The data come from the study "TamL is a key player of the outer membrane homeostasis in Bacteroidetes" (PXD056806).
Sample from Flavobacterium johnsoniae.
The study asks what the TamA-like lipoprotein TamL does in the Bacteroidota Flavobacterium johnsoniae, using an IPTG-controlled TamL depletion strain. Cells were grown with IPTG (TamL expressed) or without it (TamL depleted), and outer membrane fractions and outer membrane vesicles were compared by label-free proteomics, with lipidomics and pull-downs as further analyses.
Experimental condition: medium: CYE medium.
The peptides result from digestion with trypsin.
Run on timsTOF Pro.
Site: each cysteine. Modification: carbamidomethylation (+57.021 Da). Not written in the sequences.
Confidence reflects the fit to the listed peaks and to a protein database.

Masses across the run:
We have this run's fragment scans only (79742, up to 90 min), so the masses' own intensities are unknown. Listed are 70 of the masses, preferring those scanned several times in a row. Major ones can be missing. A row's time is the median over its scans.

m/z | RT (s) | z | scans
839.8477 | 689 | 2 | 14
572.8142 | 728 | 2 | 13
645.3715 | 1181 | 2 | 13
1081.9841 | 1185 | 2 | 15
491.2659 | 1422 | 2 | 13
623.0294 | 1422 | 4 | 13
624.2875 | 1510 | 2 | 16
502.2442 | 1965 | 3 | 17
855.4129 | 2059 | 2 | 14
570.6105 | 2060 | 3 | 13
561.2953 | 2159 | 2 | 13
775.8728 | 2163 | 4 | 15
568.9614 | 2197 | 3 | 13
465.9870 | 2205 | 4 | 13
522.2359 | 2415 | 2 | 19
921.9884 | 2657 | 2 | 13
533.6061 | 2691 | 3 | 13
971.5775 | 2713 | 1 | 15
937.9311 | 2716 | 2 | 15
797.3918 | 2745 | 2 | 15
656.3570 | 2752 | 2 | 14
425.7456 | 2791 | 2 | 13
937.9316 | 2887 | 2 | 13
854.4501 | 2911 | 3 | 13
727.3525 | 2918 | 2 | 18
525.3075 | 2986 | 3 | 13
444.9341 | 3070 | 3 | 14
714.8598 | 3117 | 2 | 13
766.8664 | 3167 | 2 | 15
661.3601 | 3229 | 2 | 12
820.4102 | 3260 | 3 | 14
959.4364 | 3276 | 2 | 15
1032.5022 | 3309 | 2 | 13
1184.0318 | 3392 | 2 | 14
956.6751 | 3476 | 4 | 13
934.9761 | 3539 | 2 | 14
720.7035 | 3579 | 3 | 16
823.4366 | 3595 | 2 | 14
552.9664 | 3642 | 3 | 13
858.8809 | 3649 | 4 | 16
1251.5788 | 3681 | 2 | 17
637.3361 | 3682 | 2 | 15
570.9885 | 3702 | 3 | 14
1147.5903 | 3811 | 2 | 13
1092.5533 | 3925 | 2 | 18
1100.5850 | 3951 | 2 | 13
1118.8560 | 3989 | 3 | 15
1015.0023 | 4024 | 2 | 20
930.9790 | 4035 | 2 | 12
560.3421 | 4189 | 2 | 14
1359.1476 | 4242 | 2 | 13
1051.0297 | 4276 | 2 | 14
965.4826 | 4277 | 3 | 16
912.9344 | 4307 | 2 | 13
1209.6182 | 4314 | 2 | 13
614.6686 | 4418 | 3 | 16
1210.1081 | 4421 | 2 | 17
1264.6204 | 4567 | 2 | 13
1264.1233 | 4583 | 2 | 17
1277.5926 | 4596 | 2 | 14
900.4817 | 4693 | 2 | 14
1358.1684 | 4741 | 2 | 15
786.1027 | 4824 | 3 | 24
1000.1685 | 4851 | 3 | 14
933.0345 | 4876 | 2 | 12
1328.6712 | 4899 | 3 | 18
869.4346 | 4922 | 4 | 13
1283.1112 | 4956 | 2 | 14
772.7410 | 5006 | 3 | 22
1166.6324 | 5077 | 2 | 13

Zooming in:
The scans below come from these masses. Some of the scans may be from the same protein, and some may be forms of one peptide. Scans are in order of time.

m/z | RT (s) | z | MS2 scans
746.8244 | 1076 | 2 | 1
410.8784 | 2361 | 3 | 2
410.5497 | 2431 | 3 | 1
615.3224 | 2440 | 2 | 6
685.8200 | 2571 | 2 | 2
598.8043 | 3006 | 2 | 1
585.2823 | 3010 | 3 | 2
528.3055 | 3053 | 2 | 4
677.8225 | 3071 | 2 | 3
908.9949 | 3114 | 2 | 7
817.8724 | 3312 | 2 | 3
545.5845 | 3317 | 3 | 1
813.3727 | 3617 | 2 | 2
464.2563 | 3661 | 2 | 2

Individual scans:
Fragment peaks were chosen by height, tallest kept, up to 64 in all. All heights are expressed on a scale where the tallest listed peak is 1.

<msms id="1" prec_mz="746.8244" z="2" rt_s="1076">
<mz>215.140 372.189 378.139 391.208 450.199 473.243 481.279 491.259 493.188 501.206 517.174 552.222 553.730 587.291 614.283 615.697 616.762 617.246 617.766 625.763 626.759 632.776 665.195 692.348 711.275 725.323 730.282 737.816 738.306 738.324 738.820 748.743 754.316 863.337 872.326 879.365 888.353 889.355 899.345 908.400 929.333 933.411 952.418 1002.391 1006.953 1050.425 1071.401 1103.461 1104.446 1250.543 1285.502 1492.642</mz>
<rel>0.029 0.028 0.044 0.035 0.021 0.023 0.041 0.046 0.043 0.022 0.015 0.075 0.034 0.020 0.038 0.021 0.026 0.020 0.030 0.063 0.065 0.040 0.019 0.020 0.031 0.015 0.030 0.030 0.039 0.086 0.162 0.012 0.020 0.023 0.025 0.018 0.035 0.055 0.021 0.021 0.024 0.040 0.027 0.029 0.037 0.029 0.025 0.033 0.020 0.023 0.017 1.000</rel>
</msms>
Best match: EIFTNNCAACHR
Reliability: fairly high, 90%
Protein: Cytochrome c oxidase cbb3-type subunit 3 (SAMN05444388_105283, A0A1M7BGB3)
What each peak is:
1492.642  precursor
552.222  y9^2+
625.763  y10^2+
491.259  b4
493.188  y8-NH3^2+
738.306  precursor-NH3^2+
614.283  y5
888.353  y7
1103.461  y9
737.816  precursor-H2O^2+
215.140  a2
1002.391  y8
372.189  b3-H2O
616.762  y10-H2O^2+
473.243  b4-H2O
617.246  y10-NH3^2+
587.291  b5-H2O
879.365  b7

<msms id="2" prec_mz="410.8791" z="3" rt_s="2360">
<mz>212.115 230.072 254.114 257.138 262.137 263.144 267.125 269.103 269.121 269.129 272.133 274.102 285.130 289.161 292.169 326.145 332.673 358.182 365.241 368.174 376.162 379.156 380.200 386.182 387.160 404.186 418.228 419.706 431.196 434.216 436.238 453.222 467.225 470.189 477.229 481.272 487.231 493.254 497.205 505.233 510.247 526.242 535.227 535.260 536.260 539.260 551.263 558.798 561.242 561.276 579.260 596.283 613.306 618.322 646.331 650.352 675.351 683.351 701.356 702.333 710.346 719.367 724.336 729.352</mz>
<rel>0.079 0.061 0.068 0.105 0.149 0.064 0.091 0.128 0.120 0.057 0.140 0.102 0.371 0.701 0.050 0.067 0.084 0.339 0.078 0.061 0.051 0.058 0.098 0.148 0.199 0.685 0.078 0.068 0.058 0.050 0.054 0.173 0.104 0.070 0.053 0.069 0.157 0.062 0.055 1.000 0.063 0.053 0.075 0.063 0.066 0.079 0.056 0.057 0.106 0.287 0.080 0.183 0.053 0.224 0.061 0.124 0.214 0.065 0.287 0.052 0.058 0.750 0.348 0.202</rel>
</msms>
Best match: NLFHTITN(deam)GGR
Reliability: high, 99%
Protein: Cytochrome c oxidase cbb3-type subunit 3 (SAMN05444388_105283, A0A1M7BGB3)
What each peak is:
505.233  y5
719.367  y7
289.161  y3
404.186  y4
358.182  b3-NH3
701.356  y7-H2O
618.322  y6
387.160  y4-NH3
596.283  b5-NH3
487.231  y5-H2O
386.182  int FHT
272.133  y3-NH3
274.102  int TN(deam)G
419.706  y8-H2O^2+
493.254  y9-H2O^2+
368.174  int FHT-H2O
558.798  y10^2+
613.306  b5
702.333  y7-NH3

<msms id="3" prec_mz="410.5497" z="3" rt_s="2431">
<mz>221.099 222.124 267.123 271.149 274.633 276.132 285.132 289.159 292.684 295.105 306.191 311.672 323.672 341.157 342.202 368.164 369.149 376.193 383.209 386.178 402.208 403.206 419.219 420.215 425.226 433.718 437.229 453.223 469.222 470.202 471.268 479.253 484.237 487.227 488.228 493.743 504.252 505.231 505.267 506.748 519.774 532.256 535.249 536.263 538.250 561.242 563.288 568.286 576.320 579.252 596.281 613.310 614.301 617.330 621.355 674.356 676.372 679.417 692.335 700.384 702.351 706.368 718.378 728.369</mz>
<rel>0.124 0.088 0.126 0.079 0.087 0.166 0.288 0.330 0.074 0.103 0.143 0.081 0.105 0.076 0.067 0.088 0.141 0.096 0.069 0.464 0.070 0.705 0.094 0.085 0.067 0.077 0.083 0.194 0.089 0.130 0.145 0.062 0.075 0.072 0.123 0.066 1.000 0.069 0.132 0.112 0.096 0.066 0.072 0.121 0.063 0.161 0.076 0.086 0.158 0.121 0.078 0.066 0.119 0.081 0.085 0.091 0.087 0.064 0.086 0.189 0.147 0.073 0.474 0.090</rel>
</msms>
Against scan 2, this peptide measures about 0.99 Da lighter. Shared peaks include that scan's b5 and y3. Shifted by that mass: that scan's y4 to 403.206, y5 to 504.252, y6 to 617.330, y7 to 718.378.
Best match: NLFHTITNGGR
Reliability: high, 99%
Protein: Cytochrome c oxidase cbb3-type subunit 3 (SAMN05444388_105283, A0A1M7BGB3)
What each peak is:
504.252  y5
403.206  y4
718.378  y7
386.178  y4-NH3
289.159  y3
700.384  y7-H2O
419.219  y8-H2O^2+
617.330  y6
271.149  y3-H2O
596.281  b5-NH3
487.227  y5-NH3
613.310  b5

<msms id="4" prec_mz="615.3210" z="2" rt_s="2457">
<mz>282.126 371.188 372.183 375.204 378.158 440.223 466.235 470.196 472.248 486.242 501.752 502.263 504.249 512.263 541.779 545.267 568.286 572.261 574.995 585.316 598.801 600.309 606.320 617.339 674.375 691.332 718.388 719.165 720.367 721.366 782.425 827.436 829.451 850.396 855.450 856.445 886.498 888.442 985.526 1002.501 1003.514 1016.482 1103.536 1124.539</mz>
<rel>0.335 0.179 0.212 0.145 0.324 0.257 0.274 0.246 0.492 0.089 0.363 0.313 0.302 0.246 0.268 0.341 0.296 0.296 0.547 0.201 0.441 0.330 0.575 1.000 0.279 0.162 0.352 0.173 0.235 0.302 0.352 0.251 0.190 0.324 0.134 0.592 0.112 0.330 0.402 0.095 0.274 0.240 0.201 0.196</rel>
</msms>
The same neutral mass as scan 3, at another charge and at about the same time. Recurring here: that scan's y5, y6 and y7.
Best match: NLFHTITNGGR
Reliability: high, 99%
Protein: Cytochrome c oxidase cbb3-type subunit 3 (SAMN05444388_105283, A0A1M7BGB3)
What each peak is:
617.339  y6
606.320  precursor-H2O^2+
501.752  y9^2+
718.388  y7
600.309  y6-NH3
504.249  y5
827.436  b7
512.263  b4
375.204  b3
855.450  y8
1002.501  y9
486.242  y5-H2O

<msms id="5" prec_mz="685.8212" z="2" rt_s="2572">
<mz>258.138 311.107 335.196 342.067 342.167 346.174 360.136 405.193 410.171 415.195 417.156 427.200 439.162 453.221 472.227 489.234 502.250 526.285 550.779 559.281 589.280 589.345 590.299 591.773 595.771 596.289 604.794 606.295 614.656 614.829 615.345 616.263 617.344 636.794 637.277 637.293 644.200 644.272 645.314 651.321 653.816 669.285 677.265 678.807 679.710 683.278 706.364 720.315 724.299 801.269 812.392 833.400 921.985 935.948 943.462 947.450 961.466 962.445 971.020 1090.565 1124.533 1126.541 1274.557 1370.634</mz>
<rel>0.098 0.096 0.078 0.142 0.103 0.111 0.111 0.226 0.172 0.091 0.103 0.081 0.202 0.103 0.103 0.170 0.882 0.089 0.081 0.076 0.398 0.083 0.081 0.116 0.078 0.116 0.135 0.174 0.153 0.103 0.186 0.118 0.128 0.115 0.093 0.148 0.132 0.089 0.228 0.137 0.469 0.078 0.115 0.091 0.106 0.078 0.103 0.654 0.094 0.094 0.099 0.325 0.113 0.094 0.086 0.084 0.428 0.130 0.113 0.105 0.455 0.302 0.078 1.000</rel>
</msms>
Best match: VM(ox)YQLMSPEEK
Reliability: high, 99%
Protein: Cytochrome c oxidase cbb3-type subunit 3 (SAMN05444388_105283, A0A1M7BGB3)
What each peak is:
1370.634  precursor
502.250  y4
720.315  y6
653.816  precursor-CH4SO^2+
1124.533  y9
961.466  y8
589.280  y5
833.400  y7
405.193  y3
439.162  int M(ox)YQ
410.171  b3
651.321  b5
346.174  b3-CH4SO
472.227  y8-H2O^2+
943.462  y8-H2O

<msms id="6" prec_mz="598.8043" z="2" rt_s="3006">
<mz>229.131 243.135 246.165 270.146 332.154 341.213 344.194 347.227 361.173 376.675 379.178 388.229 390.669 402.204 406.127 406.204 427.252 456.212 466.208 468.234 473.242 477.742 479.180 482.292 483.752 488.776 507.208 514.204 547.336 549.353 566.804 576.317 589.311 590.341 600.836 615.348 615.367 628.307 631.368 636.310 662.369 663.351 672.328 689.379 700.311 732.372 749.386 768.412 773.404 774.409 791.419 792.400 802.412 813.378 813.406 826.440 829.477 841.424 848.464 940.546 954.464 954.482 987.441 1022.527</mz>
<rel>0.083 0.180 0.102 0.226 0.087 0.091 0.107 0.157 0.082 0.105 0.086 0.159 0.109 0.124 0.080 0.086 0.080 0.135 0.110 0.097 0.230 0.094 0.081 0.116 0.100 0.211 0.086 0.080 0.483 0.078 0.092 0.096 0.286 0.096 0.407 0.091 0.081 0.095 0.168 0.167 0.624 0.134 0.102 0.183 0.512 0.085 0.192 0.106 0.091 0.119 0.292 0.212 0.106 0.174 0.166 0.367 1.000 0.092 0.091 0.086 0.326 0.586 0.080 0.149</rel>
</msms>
Best match: LEYEN(deam)SLSLK
Reliability: high, 99%
Protein: Cytochrome c oxidase cbb3-type subunit 3 (SAMN05444388_105283, A0A1M7BGB3)
What each peak is:
662.369  y6
954.482  y8
547.336  y5
791.419  y7
243.135  b2
347.227  y3
477.742  y8^2+
773.404  y7-H2O
406.204  b3

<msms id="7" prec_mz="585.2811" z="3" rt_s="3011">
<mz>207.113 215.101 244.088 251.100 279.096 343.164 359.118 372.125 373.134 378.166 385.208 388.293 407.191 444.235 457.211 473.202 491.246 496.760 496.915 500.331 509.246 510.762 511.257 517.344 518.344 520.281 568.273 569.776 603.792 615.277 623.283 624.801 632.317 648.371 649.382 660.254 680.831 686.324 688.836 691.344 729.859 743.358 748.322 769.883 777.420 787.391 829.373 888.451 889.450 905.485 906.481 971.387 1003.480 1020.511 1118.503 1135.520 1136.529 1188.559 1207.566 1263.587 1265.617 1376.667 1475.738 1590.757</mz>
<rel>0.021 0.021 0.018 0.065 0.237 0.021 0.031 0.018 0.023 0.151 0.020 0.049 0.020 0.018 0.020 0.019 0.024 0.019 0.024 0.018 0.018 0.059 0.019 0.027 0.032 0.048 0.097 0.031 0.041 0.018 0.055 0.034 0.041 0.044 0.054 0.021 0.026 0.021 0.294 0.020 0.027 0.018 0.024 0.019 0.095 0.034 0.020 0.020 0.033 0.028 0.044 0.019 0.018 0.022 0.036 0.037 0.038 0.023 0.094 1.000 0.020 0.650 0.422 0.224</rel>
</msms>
Best match: YDVLGADDQEMELKK
Reliability: high, 99%
Protein: Cytochrome c oxidase cbb3-type subunit 3 (SAMN05444388_105283, A0A1M7BGB3)
What each peak is:
1263.587  y11
1376.667  y12
1475.738  y13
688.836  y12^2+
279.096  b2
1590.757  y14
378.166  b3
568.273  y9^2+
777.420  y6
251.100  a2
510.762  y8^2+
623.283  y11-H2O^2+
388.293  y3
648.371  y5
603.792  y10^2+
1136.529  y9 isotope
1135.520  y9
1118.503  y9-NH3
359.118  int DDQ
905.485  y7
729.859  y13-NH3^2+
517.344  y4
491.246  b4
373.134  int DQE
1188.559  y10-H2O
1020.511  y8
215.101  int DV
888.451  y7-NH3
385.208  int DVLG
1003.480  y8-NH3
444.235  y7-H2O^2+

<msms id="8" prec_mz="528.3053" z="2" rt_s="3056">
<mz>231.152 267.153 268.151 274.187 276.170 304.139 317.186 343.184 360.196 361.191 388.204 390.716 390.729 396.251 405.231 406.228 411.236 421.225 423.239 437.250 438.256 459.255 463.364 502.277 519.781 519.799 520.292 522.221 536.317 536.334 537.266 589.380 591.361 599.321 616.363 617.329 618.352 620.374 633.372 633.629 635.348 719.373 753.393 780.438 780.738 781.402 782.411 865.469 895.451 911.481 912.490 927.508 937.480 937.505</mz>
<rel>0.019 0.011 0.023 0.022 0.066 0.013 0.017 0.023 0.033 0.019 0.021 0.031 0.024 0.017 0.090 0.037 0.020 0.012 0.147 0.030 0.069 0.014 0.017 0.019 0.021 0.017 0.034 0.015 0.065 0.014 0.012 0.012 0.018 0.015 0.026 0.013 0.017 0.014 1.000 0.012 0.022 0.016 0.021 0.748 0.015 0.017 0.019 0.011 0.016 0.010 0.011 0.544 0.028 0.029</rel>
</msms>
Best match: KFFPVYVR
Reliability: high, 99%
Protein: Cytochrome c oxidase cbb3-type subunit 3 (SAMN05444388_105283, A0A1M7BGB3)
What each peak is:
633.372  y5
780.438  y6
927.508  y7
423.239  b3
405.231  b3-H2O
276.170  b2
536.317  y4
520.292  b4
437.250  y3
274.187  y2
502.277  b4-H2O
317.186  y5^2+

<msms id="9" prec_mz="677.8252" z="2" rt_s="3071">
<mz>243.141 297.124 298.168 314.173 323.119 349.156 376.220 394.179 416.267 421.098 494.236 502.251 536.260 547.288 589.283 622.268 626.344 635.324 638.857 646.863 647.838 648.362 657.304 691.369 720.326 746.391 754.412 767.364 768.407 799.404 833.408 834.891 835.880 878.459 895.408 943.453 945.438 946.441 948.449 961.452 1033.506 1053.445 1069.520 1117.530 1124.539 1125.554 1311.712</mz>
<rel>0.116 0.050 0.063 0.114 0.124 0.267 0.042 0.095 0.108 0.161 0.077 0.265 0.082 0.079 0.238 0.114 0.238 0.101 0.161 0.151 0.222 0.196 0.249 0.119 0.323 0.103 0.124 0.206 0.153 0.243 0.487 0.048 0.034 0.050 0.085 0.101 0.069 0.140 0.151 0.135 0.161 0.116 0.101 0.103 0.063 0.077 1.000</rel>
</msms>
Against scan 5, the neutral mass is about 15.99 Da lighter. The peaks in common include scan 5's y4, y5, y6, y7 and y9. Shifted by that mass: scan 5's b3 to 394.179, b5 to 635.324.
Best match: VMYQLMSPEEK
Reliability: high, 99%
Protein: Cytochrome c oxidase cbb3-type subunit 3 (SAMN05444388_105283, A0A1M7BGB3)
What each peak is:
833.408  y7
720.326  y6
502.251  y4
589.283  y5
635.324  b5
943.453  y8-H2O
394.179  b3
1124.539  y9

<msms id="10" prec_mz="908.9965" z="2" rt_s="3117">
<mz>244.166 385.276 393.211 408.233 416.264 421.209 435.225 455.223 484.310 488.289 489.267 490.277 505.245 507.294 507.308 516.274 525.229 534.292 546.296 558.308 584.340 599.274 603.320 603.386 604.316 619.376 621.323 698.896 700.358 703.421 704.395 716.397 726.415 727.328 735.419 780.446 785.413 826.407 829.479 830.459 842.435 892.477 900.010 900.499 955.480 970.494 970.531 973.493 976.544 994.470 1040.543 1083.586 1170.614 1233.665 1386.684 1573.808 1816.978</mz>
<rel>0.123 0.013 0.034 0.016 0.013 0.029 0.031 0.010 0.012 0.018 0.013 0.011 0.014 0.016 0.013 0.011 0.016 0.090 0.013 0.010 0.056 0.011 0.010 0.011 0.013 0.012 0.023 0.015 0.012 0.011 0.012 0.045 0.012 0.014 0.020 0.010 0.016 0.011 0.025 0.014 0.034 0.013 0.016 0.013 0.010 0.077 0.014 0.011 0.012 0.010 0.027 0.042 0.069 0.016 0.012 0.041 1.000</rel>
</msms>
Best match: VASYILSLQGSNPKDPK
Reliability: high, 99%
Protein: Cytochrome c oxidase cbb3-type subunit 3 (SAMN05444388_105283, A0A1M7BGB3)
What each peak is:
1816.978  precursor
244.166  y2
534.292  b5
970.494  y9
1170.614  y11
584.340  y5
716.397  b7-H2O
1083.586  y10
1573.808  b15
393.211  a4
842.435  y8
435.225  int ASYI
421.209  b4
829.479  b8-H2O
785.413  y7
1233.665  b12
698.896  y13^2+
516.274  b5-H2O
455.223  int NPKD

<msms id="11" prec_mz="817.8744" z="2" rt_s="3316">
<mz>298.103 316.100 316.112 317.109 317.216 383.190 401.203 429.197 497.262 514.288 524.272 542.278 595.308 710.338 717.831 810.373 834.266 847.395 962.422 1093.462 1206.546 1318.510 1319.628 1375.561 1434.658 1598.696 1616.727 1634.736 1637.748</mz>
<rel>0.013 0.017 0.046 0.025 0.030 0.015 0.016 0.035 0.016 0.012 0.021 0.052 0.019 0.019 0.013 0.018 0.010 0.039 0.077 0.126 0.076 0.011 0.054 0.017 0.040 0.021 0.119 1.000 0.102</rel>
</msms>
Best match: EADLLMDHDYDGIK
Reliability: high, 99%
Protein: Cytochrome c oxidase cbb3-type subunit 3 (SAMN05444388_105283, A0A1M7BGB3)
What each peak is:
1634.736  precursor
1093.462  y9
962.422  y8
1206.546  y10
1319.628  y11
542.278  b5
316.112  b3
1434.658  y12
847.395  y7
429.197  b4
317.216  y3
524.272  b5-H2O
710.338  y6
595.308  y5
401.203  a4
717.831  y12^2+
298.103  b3-H2O
514.288  a5

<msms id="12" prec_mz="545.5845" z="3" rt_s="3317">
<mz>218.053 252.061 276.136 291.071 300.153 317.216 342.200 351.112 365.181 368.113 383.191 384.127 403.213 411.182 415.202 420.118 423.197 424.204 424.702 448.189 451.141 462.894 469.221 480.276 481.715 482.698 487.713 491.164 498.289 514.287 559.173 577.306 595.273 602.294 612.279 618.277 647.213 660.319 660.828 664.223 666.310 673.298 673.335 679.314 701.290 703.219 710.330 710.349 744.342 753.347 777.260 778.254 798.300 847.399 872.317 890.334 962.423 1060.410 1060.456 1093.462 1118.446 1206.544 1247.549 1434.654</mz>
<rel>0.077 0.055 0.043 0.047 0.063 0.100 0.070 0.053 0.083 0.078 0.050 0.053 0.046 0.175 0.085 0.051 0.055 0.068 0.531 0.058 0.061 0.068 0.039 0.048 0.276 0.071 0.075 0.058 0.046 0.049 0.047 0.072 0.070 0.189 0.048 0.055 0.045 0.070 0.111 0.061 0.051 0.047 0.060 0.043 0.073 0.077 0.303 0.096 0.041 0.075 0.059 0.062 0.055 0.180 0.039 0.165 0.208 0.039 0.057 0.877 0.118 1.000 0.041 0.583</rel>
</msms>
The same neutral mass as scan 11, at another charge and at about the same time. Shared peaks include scan 11's y3, y6, y7, y8, y9, y10 and y12.
Best match: EADLLMDHDYDGIK
Reliability: high, 99%
Protein: Cytochrome c oxidase cbb3-type subunit 3 (SAMN05444388_105283, A0A1M7BGB3)
What each peak is:
1206.544  y10
1093.462  y9
1434.654  y12
710.330  y6
481.715  y8^2+
962.423  y8
847.399  y7
411.182  b4-H2O
317.216  y3
415.202  y7-H2O^2+
753.347  y13^2+
577.306  y5-H2O
342.200  int DLL
595.273  y10-NH3^2+
660.319  y11^2+
424.204  y7^2+
300.153  int ADL
673.335  b6
744.342  y13-H2O^2+

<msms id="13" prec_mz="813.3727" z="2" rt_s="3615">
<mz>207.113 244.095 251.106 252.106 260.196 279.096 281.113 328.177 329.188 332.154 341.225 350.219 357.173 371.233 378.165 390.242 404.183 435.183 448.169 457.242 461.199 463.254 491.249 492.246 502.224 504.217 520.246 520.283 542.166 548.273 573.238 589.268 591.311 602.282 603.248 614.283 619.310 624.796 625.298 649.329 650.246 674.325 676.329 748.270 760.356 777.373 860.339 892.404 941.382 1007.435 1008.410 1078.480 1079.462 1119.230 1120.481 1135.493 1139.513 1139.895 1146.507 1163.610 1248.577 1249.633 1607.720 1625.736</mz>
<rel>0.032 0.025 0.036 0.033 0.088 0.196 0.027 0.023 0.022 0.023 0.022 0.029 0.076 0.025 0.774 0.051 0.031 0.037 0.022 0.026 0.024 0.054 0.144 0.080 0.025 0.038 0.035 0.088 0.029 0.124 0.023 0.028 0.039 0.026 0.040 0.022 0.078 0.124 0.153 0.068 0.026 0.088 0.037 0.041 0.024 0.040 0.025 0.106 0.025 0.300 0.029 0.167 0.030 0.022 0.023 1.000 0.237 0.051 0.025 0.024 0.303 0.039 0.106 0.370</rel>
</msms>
Relative to scan 7, the neutral mass is about 128.09 Da lighter. Shared peaks include scan 7's b2, b3 and b4. Moved by the same mass: that scan's y3 to 260.196 (y2 here), y5 to 520.283 (y4 here), y6 to 649.329 (y5 here), y8 to 892.404 (y7 here), y9 to 1007.435 (y8 here).
Best match: YDVLGADDQEMELK
Reliability: high, 99%
Protein: Cytochrome c oxidase cbb3-type subunit 3 (SAMN05444388_105283, A0A1M7BGB3)
What each peak is:
1135.493  y10
378.165  b3
1625.736  precursor
1248.577  y11
1007.435  y8
279.096  b2
1078.480  y9
625.298  y11^2+ isotope
491.249  b4
548.273  b5
624.796  y11^2+
892.404  y7
260.196  y2
520.283  y4
674.325  y12^2+
619.310  b6
649.329  y5
463.254  a4
777.373  y6
591.311  a6
504.217  y8^2+
251.106  a2
371.233  y3-H2O
244.095  int DQ
760.356  y6-NH3

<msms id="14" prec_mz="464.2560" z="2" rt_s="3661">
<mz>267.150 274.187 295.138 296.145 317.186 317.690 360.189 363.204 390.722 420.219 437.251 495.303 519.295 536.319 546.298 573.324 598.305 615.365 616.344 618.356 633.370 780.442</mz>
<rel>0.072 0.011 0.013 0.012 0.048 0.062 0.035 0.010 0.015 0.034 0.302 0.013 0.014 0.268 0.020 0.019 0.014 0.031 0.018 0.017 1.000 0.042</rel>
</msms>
Compared with scan 8, this peptide measures about 128.10 Da lighter. Recurring here: that scan's y2, y3, y4, y5, y5^2+ and y6.
Best match: FFPVYVR
Reliability: high, 99%
Protein: Cytochrome c oxidase cbb3-type subunit 3 (SAMN05444388_105283, A0A1M7BGB3)
What each peak is:
633.370  y5
437.251  y3
536.319  y4
267.150  a2
317.186  y5^2+
780.442  y6
360.189  int PVY
420.219  y3-NH3
616.344  y5-NH3
390.722  y6^2+
519.295  y4-NH3
274.187  y2

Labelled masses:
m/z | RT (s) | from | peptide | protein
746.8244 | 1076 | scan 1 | EIFTNNCAACHR | Cytochrome c oxidase cbb3-type subunit 3 (A0A1M7BGB3)
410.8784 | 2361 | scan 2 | NLFHTITN(deam)GGR | Cytochrome c oxidase cbb3-type subunit 3 (A0A1M7BGB3)
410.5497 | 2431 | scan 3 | NLFHTITNGGR | Cytochrome c oxidase cbb3-type subunit 3 (A0A1M7BGB3)
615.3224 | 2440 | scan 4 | NLFHTITNGGR | Cytochrome c oxidase cbb3-type subunit 3 (A0A1M7BGB3)
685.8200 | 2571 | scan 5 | VM(ox)YQLMSPEEK | Cytochrome c oxidase cbb3-type subunit 3 (A0A1M7BGB3)
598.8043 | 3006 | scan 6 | LEYEN(deam)SLSLK | Cytochrome c oxidase cbb3-type subunit 3 (A0A1M7BGB3)
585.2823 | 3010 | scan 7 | YDVLGADDQEMELKK | Cytochrome c oxidase cbb3-type subunit 3 (A0A1M7BGB3)
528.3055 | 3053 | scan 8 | KFFPVYVR | Cytochrome c oxidase cbb3-type subunit 3 (A0A1M7BGB3)
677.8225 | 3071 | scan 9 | VMYQLMSPEEK | Cytochrome c oxidase cbb3-type subunit 3 (A0A1M7BGB3)
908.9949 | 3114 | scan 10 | VASYILSLQGSNPKDPK | Cytochrome c oxidase cbb3-type subunit 3 (A0A1M7BGB3)
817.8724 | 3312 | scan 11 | EADLLMDHDYDGIK | Cytochrome c oxidase cbb3-type subunit 3 (A0A1M7BGB3)
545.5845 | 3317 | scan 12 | EADLLMDHDYDGIK | Cytochrome c oxidase cbb3-type subunit 3 (A0A1M7BGB3)
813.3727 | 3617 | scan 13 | YDVLGADDQEMELK | Cytochrome c oxidase cbb3-type subunit 3 (A0A1M7BGB3)
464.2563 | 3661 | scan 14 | FFPVYVR | Cytochrome c oxidase cbb3-type subunit 3 (A0A1M7BGB3)

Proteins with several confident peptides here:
- Scans 1, 2, 3, 4, 5, 6, 7, 8, 9, 10, 11, 12, 13 and 14: 10 peptides of Cytochrome c oxidase cbb3-type subunit 3 (SAMN05444388_105283, A0A1M7BGB3). These scans cover residues 3-10, 64-74, 77-86, 107-120, 148-162, 201-212, 236-246 and 266-282 of its 313 residues.